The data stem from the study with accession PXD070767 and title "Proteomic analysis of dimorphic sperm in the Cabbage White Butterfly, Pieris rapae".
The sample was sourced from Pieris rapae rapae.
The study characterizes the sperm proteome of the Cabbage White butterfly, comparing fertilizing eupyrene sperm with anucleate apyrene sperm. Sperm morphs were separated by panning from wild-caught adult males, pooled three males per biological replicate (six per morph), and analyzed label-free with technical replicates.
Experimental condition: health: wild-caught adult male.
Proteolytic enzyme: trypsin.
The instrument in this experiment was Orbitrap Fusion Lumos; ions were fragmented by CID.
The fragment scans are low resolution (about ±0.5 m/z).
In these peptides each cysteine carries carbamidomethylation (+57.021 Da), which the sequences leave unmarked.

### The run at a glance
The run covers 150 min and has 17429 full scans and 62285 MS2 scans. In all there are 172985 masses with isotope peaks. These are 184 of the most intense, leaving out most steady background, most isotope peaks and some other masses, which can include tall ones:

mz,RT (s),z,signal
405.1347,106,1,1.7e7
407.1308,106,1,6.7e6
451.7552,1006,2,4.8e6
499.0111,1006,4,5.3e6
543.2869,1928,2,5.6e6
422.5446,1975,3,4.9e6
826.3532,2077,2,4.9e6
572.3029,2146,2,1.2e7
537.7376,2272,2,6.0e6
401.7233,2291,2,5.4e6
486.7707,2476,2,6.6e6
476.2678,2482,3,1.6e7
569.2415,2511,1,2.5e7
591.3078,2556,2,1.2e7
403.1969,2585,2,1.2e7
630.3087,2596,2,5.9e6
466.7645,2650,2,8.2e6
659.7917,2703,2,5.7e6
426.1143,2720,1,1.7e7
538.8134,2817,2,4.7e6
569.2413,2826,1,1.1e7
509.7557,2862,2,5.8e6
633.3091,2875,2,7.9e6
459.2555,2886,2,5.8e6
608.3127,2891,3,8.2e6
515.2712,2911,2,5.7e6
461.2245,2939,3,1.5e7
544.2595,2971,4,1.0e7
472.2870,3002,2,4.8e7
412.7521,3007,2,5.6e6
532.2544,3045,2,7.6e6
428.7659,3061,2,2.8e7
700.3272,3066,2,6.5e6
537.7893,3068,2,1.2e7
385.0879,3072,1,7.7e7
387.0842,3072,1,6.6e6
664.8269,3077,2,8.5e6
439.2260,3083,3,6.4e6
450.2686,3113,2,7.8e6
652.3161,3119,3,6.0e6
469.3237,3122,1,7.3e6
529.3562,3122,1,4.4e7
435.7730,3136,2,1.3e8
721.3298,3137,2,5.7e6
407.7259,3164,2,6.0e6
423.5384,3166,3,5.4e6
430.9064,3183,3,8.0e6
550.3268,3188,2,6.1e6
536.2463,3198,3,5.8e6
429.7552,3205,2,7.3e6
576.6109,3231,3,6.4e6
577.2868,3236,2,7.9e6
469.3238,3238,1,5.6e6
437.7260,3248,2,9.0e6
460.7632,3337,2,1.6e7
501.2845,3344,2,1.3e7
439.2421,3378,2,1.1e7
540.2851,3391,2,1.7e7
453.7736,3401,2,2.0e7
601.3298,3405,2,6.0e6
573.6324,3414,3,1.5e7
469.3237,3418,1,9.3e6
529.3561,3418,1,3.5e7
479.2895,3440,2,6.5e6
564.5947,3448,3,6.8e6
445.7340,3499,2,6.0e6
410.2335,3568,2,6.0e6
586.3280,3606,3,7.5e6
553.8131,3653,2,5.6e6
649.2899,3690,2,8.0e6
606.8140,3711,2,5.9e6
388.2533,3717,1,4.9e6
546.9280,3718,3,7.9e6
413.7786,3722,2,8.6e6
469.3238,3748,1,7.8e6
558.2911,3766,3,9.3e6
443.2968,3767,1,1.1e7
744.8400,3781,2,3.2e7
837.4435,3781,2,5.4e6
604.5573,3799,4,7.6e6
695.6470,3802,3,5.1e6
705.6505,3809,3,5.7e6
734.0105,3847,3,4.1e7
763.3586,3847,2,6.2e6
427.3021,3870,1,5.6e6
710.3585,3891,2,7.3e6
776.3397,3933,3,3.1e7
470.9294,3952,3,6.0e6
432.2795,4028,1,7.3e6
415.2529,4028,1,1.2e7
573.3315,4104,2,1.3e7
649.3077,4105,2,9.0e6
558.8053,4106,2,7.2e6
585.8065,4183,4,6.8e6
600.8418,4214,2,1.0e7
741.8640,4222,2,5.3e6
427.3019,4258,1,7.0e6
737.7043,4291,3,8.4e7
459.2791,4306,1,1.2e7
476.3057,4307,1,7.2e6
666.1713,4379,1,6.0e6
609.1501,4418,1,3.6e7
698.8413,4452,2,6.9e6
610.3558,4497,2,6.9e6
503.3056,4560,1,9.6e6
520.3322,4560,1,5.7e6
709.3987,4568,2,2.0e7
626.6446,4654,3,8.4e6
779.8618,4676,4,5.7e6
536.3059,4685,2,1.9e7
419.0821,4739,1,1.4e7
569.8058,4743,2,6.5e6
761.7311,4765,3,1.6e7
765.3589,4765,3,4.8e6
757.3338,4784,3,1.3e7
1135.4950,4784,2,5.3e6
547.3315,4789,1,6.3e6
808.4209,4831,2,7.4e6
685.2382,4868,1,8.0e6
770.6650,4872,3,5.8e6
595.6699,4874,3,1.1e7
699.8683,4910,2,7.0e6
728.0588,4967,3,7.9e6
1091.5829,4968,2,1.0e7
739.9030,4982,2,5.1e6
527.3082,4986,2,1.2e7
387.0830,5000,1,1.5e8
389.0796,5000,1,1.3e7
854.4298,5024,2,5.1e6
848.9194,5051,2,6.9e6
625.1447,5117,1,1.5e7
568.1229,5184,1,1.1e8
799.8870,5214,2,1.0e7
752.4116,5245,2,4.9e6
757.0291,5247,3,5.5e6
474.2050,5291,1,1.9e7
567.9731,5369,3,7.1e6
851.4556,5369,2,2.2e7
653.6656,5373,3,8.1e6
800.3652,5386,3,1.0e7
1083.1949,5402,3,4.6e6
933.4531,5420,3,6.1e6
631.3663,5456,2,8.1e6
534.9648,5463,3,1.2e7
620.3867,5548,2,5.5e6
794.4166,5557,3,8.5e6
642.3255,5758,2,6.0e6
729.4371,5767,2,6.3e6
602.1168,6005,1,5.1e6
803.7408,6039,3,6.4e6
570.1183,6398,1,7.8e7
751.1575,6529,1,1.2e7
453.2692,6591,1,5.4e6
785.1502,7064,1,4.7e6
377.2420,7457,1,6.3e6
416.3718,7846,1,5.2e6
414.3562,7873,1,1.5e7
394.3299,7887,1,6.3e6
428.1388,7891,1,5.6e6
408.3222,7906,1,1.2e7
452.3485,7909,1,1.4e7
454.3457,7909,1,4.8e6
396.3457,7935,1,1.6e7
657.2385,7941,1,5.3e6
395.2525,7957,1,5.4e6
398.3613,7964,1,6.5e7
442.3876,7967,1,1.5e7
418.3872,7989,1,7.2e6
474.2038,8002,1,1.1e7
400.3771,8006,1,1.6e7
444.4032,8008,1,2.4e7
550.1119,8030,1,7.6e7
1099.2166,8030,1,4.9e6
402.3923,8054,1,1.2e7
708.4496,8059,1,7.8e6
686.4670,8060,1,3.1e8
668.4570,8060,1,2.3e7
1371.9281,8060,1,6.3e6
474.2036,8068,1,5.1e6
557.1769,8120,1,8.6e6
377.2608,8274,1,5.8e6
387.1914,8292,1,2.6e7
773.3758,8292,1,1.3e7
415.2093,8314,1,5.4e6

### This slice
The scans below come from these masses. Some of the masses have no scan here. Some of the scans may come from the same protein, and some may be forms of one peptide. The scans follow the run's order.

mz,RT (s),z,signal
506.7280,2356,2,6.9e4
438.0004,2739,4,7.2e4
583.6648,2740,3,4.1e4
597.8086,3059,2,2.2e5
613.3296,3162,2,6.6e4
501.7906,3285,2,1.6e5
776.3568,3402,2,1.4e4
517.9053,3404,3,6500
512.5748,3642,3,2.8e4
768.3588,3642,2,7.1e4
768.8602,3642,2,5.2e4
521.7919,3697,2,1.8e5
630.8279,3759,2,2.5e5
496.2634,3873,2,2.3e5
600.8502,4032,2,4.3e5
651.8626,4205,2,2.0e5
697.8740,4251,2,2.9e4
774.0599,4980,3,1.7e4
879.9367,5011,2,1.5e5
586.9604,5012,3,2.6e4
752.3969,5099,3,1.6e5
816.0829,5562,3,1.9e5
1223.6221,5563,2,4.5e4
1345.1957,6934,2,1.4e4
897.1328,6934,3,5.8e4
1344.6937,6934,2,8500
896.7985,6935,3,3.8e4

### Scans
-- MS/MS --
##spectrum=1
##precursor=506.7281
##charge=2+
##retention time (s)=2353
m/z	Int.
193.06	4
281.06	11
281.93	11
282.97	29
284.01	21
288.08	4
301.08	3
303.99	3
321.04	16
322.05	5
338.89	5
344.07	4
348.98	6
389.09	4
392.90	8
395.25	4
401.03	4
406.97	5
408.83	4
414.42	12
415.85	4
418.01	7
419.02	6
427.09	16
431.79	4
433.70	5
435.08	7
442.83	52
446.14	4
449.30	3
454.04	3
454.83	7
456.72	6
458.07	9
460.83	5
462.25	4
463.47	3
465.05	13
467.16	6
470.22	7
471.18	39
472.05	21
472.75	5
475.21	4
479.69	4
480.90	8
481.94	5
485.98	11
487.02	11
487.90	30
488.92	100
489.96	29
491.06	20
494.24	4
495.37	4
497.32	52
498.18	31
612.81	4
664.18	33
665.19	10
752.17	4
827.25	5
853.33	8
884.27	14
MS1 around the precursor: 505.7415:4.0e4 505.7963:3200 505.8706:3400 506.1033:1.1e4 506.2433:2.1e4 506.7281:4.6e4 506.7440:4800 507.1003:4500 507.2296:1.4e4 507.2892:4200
Peak assignments: y2 288.08; y6++ 414.42; y7++ 442.83; parent-H2O++ 497.32; y5 664.18; y5 isotope 665.19; y6 827.25; y7 884.27
Top hit: GAGYCDTIR (prob. 0.95)

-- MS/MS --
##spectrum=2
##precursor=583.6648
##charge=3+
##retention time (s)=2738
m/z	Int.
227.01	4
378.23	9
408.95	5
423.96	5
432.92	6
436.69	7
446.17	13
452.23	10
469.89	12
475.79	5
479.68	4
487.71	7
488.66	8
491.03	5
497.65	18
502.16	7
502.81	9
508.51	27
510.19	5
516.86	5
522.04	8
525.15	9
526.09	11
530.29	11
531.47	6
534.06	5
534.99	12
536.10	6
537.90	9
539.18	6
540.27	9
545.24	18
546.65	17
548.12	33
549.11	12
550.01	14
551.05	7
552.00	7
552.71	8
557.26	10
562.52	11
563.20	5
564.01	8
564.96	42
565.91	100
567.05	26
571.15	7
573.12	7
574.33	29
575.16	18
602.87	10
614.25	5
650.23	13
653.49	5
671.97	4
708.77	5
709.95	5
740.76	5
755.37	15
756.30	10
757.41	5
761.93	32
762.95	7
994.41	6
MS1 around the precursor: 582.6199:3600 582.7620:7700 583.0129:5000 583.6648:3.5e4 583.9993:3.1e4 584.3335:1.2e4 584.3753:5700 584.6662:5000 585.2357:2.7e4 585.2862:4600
Peak assignments: b2 227.01; y7++ 378.23; y4 446.17; b9-H2O++ 488.66; b9++ 497.65; y14+++ 508.51; b5 522.04; y5 545.24; b10++ 546.65; b11++ 602.87; y11++ 614.25; b6 650.23; y7 755.37; y14++ 761.93; b9 994.41
Top hit: ILSHAKPSCPIVAVTR (prob. 0.99)

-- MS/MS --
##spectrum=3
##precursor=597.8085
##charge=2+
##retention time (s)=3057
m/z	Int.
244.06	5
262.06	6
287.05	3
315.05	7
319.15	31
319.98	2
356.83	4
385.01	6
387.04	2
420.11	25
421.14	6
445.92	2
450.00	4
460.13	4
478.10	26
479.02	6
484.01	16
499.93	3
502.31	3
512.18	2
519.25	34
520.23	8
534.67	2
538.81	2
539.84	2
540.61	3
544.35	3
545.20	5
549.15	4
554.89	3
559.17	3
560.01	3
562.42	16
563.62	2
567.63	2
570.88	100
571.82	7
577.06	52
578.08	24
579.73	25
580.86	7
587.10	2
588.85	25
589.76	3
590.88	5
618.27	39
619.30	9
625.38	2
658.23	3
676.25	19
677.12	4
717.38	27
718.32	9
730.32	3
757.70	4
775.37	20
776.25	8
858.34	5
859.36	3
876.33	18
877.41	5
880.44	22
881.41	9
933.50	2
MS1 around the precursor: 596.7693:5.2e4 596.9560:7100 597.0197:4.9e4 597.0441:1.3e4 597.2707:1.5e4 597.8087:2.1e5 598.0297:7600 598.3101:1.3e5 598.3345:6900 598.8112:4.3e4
Peak assignments: y2 262.06; a4 287.05; b4 315.05; y3 319.15; y4 420.11; y4 isotope 421.14; b5-H2O 460.13; b5 478.10; b5 isotope 479.02; y5 519.25; y5 isotope 520.23; a6 549.15; b6-H2O 559.17; y11++ 562.42; b6 577.06; b6 isotope 578.08; parent-H2O++ 588.85; y6 618.27; y6 isotope 619.30; b7-H2O 658.23; b7 676.25; b7 isotope 677.12; y7 717.38; y7 isotope 718.32; b8 775.37; b8 isotope 776.25; b9-H2O 858.34; b9-H2O isotope 859.36; b9 876.33; b9 isotope 877.41; y8 880.44; y8 isotope 881.41
Top hit: AGDAYVVVTGSR (prob. 0.99)

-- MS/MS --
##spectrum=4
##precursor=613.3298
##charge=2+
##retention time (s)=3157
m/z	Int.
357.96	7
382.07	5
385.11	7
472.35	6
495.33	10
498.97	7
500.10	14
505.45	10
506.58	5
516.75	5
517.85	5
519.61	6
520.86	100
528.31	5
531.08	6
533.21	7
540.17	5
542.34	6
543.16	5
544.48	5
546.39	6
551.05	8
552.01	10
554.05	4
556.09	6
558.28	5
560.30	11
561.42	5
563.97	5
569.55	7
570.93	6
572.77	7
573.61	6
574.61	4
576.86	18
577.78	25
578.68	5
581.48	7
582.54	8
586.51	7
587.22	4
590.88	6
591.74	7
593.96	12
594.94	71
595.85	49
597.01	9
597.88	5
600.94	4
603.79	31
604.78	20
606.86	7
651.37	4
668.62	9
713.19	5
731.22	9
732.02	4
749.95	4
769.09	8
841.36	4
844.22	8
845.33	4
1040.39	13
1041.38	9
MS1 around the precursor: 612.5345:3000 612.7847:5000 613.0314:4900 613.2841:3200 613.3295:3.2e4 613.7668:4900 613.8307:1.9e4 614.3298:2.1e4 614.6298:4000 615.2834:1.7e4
Peak assignments: b4 382.07; y3 385.11; b5 495.33; y10++ 520.86; y7-H2O 713.19; y7 731.22; y7 isotope 732.02; b9 841.36; y8 844.22; y8 isotope 845.33; y10 1040.39; y10 isotope 1041.38
Top hit: GQPVLDSGSPIR (prob. 0.90)

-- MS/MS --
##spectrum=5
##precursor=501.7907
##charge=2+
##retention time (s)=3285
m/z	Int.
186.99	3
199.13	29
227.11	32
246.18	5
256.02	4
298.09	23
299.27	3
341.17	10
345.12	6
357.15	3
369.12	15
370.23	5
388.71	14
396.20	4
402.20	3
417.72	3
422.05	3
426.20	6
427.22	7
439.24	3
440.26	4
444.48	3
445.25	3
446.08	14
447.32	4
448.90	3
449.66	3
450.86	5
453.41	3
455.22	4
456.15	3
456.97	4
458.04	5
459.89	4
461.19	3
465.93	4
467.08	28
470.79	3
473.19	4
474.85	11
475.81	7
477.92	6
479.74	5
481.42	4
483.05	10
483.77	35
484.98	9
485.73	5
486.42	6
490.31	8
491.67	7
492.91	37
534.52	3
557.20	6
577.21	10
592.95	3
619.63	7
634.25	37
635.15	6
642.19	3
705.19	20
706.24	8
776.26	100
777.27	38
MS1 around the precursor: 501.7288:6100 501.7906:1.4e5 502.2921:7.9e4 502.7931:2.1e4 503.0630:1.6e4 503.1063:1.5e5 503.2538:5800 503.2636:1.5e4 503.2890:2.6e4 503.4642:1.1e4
Peak assignments: a2 199.13; b2 227.11; y2 246.18; b3 298.09; a4 341.17; y3 345.12; b4 369.12; b4 isotope 370.23; y8++ 388.71; b5 426.20; y4 446.08; parent-H2O++ 492.91; b6 557.20; y5 577.21; y6 634.25; y6 isotope 635.15; y7 705.19; y7 isotope 706.24; y8 776.26; y8 isotope 777.27
Top hit: LIAAGMTVAR (prob. 0.99)

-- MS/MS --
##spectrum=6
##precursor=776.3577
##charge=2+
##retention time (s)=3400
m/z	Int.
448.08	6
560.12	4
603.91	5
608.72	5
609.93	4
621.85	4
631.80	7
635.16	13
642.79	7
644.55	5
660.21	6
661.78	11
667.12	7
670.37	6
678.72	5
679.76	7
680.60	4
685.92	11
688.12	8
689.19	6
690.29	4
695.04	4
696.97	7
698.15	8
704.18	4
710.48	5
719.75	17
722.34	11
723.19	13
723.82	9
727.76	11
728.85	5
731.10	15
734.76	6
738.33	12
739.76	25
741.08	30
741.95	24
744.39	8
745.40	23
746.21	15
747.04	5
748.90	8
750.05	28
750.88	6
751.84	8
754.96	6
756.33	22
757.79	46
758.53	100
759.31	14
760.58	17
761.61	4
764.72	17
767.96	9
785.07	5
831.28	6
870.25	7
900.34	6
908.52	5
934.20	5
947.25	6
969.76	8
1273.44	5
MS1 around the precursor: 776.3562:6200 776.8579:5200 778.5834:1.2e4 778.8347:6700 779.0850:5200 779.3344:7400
Peak assignments: y3 448.08; b6-NH3 704.18; y7 760.58; y7 isotope 761.61
Top hit: M(ox)AENCVAAAAVICR (prob. 0.90)

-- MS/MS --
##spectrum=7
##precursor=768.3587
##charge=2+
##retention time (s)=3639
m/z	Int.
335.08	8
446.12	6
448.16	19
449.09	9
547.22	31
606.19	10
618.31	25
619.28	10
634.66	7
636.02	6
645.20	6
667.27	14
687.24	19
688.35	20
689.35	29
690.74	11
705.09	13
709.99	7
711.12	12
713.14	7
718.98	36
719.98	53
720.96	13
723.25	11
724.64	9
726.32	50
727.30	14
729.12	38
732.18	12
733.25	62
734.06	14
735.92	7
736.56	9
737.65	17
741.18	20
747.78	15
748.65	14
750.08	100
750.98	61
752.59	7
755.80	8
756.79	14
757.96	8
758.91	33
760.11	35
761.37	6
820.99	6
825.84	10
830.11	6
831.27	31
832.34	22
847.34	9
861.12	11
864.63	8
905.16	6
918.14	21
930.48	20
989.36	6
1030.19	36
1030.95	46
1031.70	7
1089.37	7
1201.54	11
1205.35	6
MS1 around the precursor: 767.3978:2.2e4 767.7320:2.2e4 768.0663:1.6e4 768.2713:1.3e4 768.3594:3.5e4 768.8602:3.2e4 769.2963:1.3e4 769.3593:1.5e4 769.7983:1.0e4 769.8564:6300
Peak assignments: y2 335.08; b4 446.12; y3 448.16; y4 547.22; b5 606.19; y5 618.31; y5 isotope 619.28; y12++ 667.27; b6-H2O 687.24; y6 689.35; b6 705.09; parent-H2O++ 758.91; b8-NH3 830.11; y8 831.27; b8 847.34; y9 930.48; b10 989.36; b12 1201.54
Top hit: MAENCVAAAAVICR (prob. 0.99)

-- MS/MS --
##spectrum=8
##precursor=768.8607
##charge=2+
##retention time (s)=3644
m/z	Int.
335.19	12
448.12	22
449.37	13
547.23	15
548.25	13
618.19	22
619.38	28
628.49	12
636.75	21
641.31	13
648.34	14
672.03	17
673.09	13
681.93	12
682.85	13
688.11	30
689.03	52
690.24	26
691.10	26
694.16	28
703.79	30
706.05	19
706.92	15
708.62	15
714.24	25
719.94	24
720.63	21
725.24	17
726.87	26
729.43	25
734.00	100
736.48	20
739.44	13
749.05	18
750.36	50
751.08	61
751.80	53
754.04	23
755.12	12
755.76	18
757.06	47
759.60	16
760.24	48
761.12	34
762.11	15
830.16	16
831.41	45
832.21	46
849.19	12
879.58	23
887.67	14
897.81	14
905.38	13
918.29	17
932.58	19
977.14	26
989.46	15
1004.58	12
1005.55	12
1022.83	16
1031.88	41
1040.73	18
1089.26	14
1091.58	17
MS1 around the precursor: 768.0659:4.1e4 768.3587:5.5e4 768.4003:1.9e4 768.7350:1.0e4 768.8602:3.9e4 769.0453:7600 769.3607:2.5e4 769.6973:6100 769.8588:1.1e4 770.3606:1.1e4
Peak assignments: y2 335.19; y3 448.12; y4 547.23; y5 618.19; b6-NH3 688.11; y6 689.03; y7 760.24; b8-NH3 830.16; y8 831.41; b9 918.29; b10 989.46
Top hit: MAENCVAAAAVICR at M+1 (prob. 0.99)

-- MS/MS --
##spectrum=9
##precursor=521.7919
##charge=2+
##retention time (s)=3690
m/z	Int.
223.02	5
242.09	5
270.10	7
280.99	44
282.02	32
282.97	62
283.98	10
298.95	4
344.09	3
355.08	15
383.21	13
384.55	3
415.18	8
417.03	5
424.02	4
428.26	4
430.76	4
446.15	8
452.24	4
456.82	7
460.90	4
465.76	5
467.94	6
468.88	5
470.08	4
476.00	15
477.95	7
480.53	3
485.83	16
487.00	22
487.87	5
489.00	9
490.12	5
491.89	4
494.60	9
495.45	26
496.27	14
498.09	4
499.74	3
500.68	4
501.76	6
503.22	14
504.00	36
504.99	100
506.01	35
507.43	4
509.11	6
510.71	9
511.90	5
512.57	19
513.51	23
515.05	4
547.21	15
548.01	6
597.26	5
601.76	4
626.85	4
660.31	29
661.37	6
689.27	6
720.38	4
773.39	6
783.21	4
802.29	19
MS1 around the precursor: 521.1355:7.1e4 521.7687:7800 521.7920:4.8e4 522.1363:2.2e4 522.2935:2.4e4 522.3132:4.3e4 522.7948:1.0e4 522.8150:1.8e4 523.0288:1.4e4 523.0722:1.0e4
Peak assignments: b3 270.10; a4 355.08; b4 383.21; y4-H2O 428.26; y4 446.15; parent-H2O++ 512.57; y5 547.21; b6 597.26; y6 660.31; y6 isotope 661.37; y7 773.39
Top hit: GPDIITGELK (prob. 0.99)

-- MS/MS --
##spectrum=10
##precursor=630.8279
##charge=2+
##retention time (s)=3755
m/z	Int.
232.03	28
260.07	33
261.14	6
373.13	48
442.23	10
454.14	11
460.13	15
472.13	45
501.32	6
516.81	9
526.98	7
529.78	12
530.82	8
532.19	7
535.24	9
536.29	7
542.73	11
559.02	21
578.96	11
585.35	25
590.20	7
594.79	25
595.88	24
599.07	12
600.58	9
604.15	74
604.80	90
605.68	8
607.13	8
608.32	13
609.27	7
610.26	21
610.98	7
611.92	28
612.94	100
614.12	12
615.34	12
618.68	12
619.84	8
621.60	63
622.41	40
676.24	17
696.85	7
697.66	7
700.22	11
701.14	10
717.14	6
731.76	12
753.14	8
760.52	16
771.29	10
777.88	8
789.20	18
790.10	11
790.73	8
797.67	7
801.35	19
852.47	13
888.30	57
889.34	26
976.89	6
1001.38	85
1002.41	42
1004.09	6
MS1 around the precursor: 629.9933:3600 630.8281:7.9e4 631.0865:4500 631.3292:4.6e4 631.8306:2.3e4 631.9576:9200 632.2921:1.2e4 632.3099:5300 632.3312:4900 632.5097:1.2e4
Peak assignments: a2 232.03; b2 260.07; b3 373.13; b4-H2O 442.23; y4-H2O 454.14; b4 460.13; y4 472.13; y9++ 501.32; y5 585.35; parent-H2O++ 621.60; b6 676.24; y6 700.22; b7-H2O 771.29; b7 789.20; b7 isotope 790.10; y7 801.35; y8 888.30; y8 isotope 889.34; y9 1001.38; y9 isotope 1002.41
Top hit: CVLSTDLPVEK (prob. 0.99)

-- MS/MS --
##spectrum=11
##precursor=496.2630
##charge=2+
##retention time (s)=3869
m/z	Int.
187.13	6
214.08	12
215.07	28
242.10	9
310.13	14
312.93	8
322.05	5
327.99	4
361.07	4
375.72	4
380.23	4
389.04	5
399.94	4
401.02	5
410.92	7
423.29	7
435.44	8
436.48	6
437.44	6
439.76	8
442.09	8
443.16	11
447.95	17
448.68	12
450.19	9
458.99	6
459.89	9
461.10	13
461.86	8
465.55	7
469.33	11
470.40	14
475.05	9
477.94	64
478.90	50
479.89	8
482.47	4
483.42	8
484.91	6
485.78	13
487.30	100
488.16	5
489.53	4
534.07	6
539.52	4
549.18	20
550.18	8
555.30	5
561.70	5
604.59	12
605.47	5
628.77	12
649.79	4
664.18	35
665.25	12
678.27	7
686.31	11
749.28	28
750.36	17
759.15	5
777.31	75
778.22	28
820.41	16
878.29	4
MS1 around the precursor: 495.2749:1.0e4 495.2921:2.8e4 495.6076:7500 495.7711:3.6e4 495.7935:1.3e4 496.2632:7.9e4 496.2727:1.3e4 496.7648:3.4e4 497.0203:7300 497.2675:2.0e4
Peak assignments: a2 187.13; b2 215.07; b3-H2O 310.13; y2 361.07; y7++ 439.76; b4 443.16; parent-H2O++ 487.30; y4 549.18; y4 isotope 550.18; y5 664.18; y5 isotope 665.25; y6 777.31; y6 isotope 778.22; y7 878.29
Top hit: LTIDTSWR (prob. 0.99)

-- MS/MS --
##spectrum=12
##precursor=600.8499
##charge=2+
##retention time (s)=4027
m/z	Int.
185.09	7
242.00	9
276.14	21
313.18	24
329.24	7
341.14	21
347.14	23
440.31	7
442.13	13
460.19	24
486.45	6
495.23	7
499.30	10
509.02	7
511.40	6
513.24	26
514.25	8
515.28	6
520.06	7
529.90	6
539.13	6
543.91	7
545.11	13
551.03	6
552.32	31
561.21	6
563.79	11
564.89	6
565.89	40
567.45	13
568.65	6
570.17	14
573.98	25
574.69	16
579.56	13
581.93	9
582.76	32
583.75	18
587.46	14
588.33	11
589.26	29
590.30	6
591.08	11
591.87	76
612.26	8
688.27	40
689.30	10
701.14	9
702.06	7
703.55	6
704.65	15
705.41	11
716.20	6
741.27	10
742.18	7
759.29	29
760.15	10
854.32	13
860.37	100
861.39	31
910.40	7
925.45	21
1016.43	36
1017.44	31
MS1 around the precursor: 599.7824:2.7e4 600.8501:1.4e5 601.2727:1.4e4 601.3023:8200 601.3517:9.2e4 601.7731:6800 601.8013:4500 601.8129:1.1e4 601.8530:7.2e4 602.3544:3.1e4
Peak assignments: b2 185.09; b3 242.00; y2 276.14; a4 313.18; y3-H2O 329.24; b4 341.14; y3 347.14; b5 442.13; y4 460.19; b6-H2O 495.23; b6 513.24; b6 isotope 514.25; y5 589.26; y5 isotope 590.30; parent-H2O++ 591.87; b7 612.26; y6 688.27; y6 isotope 689.30; b8 741.27; y7 759.29; y7 isotope 760.15; b9 854.32; y8 860.37; y8 isotope 861.39; b10 925.45; y10 1016.43
Top hit: AIGVTAVELATR (prob. 0.99)

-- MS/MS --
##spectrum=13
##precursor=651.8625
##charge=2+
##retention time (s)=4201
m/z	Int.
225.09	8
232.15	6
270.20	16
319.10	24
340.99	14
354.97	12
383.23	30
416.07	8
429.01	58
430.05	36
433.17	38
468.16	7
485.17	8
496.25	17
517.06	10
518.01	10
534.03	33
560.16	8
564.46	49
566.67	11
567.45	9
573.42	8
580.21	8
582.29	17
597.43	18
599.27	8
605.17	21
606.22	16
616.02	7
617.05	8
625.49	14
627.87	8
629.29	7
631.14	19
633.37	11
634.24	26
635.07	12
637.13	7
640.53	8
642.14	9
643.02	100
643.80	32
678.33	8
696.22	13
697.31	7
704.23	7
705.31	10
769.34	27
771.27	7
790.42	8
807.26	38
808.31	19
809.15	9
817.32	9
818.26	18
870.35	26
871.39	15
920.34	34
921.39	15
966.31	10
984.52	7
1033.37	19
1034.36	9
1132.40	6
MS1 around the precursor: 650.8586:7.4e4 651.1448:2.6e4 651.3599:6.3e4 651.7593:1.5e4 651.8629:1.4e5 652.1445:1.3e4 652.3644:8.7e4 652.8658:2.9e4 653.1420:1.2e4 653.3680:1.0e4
Peak assignments: y2 232.15; b3 270.20; y3 319.10; b4 383.23; y4-NH3 416.07; y4 433.17; a5 468.16; b5 496.25; y5-NH3 or y9++ 517.06; y5 534.03; y10++ 566.67; y6-H2O 629.29; parent-H2O++ 643.02; b7 769.34; y7-NH3 790.42; y7 807.26; y7 isotope 808.31; b8 870.35; b8 isotope 871.39; y8 920.34; y8 isotope 921.39; b9-H2O 966.31; b9 984.52; y9 1033.37; y9 isotope 1034.36; y10 1132.40
Top hit: AVVIICLTNSGR (prob. 0.99)

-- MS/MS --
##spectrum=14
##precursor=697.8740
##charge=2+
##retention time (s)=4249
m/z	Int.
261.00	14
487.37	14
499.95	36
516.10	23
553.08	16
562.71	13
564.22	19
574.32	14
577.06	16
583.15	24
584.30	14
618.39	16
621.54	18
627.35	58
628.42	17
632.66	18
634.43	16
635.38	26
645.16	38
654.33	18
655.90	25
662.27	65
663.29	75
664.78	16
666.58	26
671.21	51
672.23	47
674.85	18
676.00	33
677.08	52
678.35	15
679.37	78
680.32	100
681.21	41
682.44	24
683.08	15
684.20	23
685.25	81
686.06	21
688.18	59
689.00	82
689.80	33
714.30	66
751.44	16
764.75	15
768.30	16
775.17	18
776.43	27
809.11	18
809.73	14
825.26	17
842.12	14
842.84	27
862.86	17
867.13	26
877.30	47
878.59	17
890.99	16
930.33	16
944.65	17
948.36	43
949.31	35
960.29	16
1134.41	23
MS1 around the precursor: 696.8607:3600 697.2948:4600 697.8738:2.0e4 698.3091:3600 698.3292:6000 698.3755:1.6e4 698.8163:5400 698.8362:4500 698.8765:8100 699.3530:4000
Peak assignments: b2 261.00; y6 627.35; y6 isotope 628.42; parent-H2O++ 689.00; y7 714.30; b7 768.30; y8 877.30; y9-H2O 930.33; y9 948.36; y11 1134.41
Top hit: IFSVAYSPIQGGR (prob. 0.90)

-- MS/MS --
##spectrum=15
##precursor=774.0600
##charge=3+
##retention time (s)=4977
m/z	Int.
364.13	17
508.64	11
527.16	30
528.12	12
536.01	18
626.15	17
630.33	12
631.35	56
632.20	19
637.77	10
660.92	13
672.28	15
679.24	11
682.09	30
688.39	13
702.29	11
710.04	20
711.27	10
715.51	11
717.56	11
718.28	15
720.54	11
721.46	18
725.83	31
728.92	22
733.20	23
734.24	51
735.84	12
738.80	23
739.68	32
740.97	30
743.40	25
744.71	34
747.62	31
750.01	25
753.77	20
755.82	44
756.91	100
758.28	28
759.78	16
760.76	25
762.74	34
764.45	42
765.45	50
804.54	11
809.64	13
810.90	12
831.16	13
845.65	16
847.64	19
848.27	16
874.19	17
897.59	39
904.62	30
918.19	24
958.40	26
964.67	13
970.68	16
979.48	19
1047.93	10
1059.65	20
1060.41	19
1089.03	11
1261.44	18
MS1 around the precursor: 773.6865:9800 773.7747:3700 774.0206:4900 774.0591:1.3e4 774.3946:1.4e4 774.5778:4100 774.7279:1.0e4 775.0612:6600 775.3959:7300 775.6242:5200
Peak assignments: y3 364.13; y4 527.16; y4 isotope 528.12; y5 626.15; b5 or b11++ 631.35; b12++ 682.09; b6 702.29; b14-H2O++ 765.45; y15++ 845.65; b15++ 848.27; b16++ 897.59; y8 958.40
Top hit: KELFIAPEGLYTGQFVYCGK (prob. 0.90)

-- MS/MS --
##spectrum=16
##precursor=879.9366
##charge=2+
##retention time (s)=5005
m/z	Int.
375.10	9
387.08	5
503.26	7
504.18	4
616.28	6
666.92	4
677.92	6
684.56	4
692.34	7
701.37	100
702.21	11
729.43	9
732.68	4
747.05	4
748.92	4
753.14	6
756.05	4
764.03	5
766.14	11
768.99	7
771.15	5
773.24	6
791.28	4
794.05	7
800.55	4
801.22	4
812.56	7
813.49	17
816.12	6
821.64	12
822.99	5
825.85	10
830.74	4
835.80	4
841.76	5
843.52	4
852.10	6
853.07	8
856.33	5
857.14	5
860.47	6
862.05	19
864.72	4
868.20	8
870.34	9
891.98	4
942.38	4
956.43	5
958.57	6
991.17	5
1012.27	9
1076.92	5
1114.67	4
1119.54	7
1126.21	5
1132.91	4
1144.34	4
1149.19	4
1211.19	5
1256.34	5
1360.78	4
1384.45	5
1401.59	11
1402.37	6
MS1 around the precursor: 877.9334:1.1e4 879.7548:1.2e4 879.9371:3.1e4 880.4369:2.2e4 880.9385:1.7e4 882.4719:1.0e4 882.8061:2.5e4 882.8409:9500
Peak assignments: y3 375.10; y4 503.26; y5 616.28; y12++ 701.37; y6 729.43; y13++ 766.14; a7 773.24; b7 801.22; y14-H2O++ 813.49; y8 958.57; b9-H2O 1012.27; y12 1401.59
Top hit: DLEPDACTQLLQSIR (prob. 0.50) / DLEPDACTQLIQSIR (prob. 0.50)

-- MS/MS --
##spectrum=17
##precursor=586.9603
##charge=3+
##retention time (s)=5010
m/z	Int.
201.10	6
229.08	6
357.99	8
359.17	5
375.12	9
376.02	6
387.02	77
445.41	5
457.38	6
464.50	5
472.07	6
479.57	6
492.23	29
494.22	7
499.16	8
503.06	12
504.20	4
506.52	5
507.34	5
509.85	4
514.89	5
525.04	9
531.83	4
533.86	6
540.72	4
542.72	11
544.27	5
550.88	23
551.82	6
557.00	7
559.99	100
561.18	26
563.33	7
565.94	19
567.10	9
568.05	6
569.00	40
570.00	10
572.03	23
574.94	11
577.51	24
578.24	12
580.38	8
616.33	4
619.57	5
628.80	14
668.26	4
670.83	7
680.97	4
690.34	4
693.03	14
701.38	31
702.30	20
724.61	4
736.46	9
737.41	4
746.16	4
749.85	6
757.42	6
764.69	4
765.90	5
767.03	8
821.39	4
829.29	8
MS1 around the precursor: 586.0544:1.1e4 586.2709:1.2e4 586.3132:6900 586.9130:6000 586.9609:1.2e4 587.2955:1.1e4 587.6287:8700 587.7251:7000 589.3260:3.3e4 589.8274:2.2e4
Peak assignments: b2 229.08; b3 357.99; y3 375.12; y4 503.06; y4 isotope 504.20; y9-H2O++ 550.88; y9++ 559.99; b10++ 572.03; y5 616.33; b11++ 628.80; b12++ or y12-NH3++ 693.03; y12++ 701.38; b13++ 736.46; y13++ 765.90
Top hit: DLEPDACTQLLQSIR (prob. 0.50) / DLEPDACTQLIQSIR (prob. 0.50)

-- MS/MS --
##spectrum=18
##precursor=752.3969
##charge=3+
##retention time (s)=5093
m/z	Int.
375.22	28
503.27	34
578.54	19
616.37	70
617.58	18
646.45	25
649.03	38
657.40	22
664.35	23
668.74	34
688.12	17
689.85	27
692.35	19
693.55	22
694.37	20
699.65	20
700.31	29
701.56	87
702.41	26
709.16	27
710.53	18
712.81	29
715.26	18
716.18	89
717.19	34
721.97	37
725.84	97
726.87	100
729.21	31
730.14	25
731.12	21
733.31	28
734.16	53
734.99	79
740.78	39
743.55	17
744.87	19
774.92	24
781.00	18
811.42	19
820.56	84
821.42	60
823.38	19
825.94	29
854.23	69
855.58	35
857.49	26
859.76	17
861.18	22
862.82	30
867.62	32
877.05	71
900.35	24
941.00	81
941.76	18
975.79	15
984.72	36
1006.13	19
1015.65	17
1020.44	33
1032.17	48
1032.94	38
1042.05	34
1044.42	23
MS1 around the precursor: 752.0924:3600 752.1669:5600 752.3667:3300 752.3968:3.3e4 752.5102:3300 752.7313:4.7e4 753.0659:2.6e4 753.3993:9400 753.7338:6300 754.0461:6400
Peak assignments: y3 375.22; y4 503.27; y5 616.37; b12++ 700.31; y12++ 701.56; y6 729.21; b14++ 820.56; y7 857.49; b15++ 877.05; b16++ 941.00; b17++ 984.72
Top hit: LNIRDLEPDACTQLLQSIR (prob. 0.50) / LNIRDLEPDACTQLIQSIR (prob. 0.50)

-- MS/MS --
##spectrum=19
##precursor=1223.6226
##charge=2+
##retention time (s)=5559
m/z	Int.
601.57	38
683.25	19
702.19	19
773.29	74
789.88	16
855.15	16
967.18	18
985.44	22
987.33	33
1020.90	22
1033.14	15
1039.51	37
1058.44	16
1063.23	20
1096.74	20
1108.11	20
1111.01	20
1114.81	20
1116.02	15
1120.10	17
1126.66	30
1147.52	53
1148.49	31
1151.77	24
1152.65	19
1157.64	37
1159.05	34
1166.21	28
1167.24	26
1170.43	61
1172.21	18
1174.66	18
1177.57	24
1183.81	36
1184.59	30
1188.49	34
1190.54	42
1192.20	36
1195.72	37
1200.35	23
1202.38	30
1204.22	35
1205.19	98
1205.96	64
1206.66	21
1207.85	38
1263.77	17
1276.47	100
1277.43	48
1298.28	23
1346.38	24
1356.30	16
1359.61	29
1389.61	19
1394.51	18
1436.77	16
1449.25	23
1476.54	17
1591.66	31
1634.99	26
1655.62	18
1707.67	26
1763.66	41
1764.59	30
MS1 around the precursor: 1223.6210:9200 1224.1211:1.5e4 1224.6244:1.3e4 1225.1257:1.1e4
Peak assignments: b6 683.25; y8 702.19; y9 773.29; y11 987.33; y12 1147.52; y12 isotope 1148.49; b11 1170.43; y13 1276.47; y13 isotope 1277.43; y14 1389.61; y15 1476.54; y16 1591.66; b15-H2O 1655.62; y18 1763.66; y18 isotope 1764.59
Top hit: LIVN(deam)EIGDDSIECTIATGGVIGAK (prob. 0.90)

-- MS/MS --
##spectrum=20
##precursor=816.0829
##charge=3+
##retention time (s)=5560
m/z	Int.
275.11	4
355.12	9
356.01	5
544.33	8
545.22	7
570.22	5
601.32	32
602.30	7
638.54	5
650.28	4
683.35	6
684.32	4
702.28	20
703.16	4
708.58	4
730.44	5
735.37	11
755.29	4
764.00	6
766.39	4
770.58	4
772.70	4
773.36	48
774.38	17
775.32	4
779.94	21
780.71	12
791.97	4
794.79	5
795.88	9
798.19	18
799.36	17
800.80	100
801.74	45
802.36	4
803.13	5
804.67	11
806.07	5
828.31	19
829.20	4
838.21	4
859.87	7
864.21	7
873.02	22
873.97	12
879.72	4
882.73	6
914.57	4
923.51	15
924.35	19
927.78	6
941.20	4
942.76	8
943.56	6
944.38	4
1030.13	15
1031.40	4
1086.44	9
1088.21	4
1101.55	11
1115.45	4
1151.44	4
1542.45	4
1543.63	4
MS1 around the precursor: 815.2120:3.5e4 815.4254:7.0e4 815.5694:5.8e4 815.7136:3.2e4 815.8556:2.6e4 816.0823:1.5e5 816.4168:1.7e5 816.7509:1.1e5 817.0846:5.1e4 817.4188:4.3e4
Same neutral mass as scan 19, at another charge and at about the same time. Recurring here: scan 19's b6, y8 and y9.
Peak assignments: y3 275.11; y6 544.33; b5 570.22; y7 601.32; y7 isotope 602.30; b12++ 650.28; b6 683.35; y8 702.28; y8 isotope 703.16; y9-H2O 755.29; y9 773.36; y9 isotope 774.38; b15-H2O++ 828.31; b16++ 873.02; b17-H2O++ 914.57; b17++ 923.51; b18-H2O++ 942.76; b20++ 1030.13; b21++ 1086.44; y22-H2O++ 1101.55; b14-NH3 1543.63
Top hit: LIVN(deam)EIGDDSIECTIATGGVIGAK (prob. 0.85) / something unlisted (prob. 0.15)

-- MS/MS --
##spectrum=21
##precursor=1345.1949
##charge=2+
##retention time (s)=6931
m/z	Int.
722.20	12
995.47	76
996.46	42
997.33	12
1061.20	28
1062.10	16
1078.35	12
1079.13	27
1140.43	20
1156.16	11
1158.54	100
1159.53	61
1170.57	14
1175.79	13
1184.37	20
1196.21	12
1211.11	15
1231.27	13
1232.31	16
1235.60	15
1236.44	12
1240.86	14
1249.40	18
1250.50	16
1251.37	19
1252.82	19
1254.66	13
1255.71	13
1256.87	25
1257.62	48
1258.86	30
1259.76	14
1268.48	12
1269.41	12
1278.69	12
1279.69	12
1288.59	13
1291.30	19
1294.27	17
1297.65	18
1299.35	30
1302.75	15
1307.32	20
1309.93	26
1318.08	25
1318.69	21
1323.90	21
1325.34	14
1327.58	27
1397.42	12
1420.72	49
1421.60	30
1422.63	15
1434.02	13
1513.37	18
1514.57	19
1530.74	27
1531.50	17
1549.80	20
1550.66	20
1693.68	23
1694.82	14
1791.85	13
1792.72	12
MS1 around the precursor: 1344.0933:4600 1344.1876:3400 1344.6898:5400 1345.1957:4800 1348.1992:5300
Peak assignments: b6-H2O 722.20; y9 995.47; y9 isotope 996.46; b10 1140.43; y10 1158.54; y10 isotope 1159.53; y20++ 1196.21; b11-H2O 1251.37; y11 1257.62; b11 1269.41; y12 1420.72; y12 isotope 1421.60; b13-NH3 1514.57; y13 1549.80; y13 isotope 1550.66; y15 1791.85; y15 isotope 1792.72
Top hit: QAVYN(deam)YSAELEYVYPLALLVDVR (prob. 0.65) / QAVYNYSAELEYVYPLALLVDVR at M+1 (prob. 0.15) / something unlisted (prob. 0.20)

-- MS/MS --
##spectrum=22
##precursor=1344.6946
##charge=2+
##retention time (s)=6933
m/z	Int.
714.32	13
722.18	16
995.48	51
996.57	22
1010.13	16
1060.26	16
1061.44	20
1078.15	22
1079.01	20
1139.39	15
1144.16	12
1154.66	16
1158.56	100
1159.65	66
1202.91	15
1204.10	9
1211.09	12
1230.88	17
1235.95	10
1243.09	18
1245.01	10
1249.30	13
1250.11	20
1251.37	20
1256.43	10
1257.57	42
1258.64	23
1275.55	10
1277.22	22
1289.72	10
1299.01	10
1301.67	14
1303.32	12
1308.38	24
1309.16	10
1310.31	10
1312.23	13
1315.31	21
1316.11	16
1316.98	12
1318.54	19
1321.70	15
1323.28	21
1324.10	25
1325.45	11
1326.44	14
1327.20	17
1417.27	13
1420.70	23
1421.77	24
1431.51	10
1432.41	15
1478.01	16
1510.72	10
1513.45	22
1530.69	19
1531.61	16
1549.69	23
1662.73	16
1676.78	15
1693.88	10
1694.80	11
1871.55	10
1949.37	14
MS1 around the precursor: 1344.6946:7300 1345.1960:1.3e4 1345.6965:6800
Peak assignments: y6 714.32; b6-NH3 722.18; y9 995.48; y9 isotope 996.57; b10 1139.39; y10 1158.56; y10 isotope 1159.65; y21++ 1245.01; b11-NH3 1251.37; y11 1257.57; y11 isotope 1258.64; y12 1420.70; y12 isotope 1421.77; b12 1431.51; b13 1530.69; b13 isotope 1531.61; y13 1549.69; y14 1662.73
Top hit: QAVYNYSAELEYVYPLALLVDVR (prob. 0.90)

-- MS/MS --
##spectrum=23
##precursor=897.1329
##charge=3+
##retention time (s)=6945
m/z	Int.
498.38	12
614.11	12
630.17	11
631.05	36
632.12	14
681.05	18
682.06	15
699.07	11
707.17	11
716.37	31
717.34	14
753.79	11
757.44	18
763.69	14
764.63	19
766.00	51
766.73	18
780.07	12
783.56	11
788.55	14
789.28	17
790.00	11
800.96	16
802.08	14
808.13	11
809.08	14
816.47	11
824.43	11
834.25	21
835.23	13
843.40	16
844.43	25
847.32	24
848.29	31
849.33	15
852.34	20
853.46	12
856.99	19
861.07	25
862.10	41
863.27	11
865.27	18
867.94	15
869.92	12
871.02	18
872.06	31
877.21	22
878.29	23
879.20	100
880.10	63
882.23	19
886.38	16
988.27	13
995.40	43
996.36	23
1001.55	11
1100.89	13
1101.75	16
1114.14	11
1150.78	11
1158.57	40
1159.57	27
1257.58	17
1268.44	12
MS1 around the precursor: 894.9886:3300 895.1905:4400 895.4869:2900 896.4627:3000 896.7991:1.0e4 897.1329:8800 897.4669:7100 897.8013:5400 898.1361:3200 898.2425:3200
Peak assignments: b12++ 716.37; b13++ 766.00; b14++ 847.32; b17++ 988.27; y9 995.40; y9 isotope 996.36; y19++ 1114.14; b20++ 1150.78; y10 1158.57; y10 isotope 1159.57; b22++ or y11 1257.58; b11 1268.44
Top hit: QAVYNYSAELEYVYPLALLVDVR at M+1 (prob. 0.35) / something unlisted (prob. 0.65)

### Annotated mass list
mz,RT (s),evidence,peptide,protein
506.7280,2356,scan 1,GAGYCDTIR,Pyruvate kinase (A0A821M754)
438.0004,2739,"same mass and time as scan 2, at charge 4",ILSHAKPSCPIVAVTR,Pyruvate kinase (A0A821M754)
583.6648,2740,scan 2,ILSHAKPSCPIVAVTR,Pyruvate kinase (A0A821M754)
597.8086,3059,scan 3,AGDAYVVVTGSR,Pyruvate kinase (A0A821M754)
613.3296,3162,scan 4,GQPVLDSGSPIR,ATP synthase subunit beta (A0A9P0TT60)
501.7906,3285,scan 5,LIAAGMTVAR,Pyruvate kinase (A0A821M754)
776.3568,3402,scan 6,M(ox)AENCVAAAAVICR,Pyruvate kinase (A0A821M754)
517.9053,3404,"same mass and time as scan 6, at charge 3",M(ox)AENCVAAAAVICR,Pyruvate kinase (A0A821M754)
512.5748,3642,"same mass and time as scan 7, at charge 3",MAENCVAAAAVICR,Pyruvate kinase (A0A821M754)
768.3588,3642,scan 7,MAENCVAAAAVICR,Pyruvate kinase (A0A821M754)
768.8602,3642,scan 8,MAENCVAAAAVICR at M+1,Pyruvate kinase (A0A821M754)
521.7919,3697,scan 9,GPDIITGELK,Pyruvate kinase (A0A821M754)
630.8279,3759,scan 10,CVLSTDLPVEK,Pyruvate kinase (A0A821M754)
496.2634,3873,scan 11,LTIDTSWR,Pyruvate kinase (A0A821M754)
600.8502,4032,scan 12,AIGVTAVELATR,Pyruvate kinase (A0A821M754)
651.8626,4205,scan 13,AVVIICLTNSGR,Pyruvate kinase (A0A821M754)
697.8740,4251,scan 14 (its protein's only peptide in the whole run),IFSVAYSPIQGGR,peptidylamidoglycolate lyase (A0A9P0X1V1) (rests on one peptide)
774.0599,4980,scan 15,KELFIAPEGLYTGQFVYCGK,Large ribosomal subunit protein uL2 (A0A9P0XC85)
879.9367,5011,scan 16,DLEPDACTQLLQSIR (I or L uncertain),Pyruvate kinase (A0A821M754)
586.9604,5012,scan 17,DLEPDACTQLLQSIR (I or L uncertain),Pyruvate kinase (A0A821M754)
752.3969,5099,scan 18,LNIRDLEPDACTQLLQSIR (I or L uncertain),Pyruvate kinase (A0A821M754)
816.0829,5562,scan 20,LIVN(deam)EIGDDSIECTIATGGVIGAK,Pyruvate kinase (A0A821M754)
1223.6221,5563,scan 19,LIVN(deam)EIGDDSIECTIATGGVIGAK,Pyruvate kinase (A0A821M754)
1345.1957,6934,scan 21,QAVYN(deam)YSAELEYVYPLALLVDVR (uncertain),"Pyruvate kinase (A0A821M754), if the peptide is right"
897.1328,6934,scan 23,QAVYNYSAELEYVYPLALLVDVR at M+1 (only a guess),"Pyruvate kinase (A0A821M754), if the peptide is right"
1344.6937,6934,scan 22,QAVYNYSAELEYVYPLALLVDVR,Pyruvate kinase (A0A821M754)
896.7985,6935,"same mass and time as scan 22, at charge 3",QAVYNYSAELEYVYPLALLVDVR,Pyruvate kinase (A0A821M754)

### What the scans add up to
- Scans 1, 2, 3, 5, 6, 7, 8, 9, 10, 11, 12, 13, 16, 17, 18, 19, 20 and 22: 14 peptides of Pyruvate kinase (PMACD_LOCUS1331, A0A821M754, Pieris macdunnoughi). These scans cover residues 64-125, 142-149, 185-208, 315-325, 395-408, 436-447, 450-461, 465-480, 530-541 and 543-551 of its 565 residues. Scans 21 and 23 may belong here too.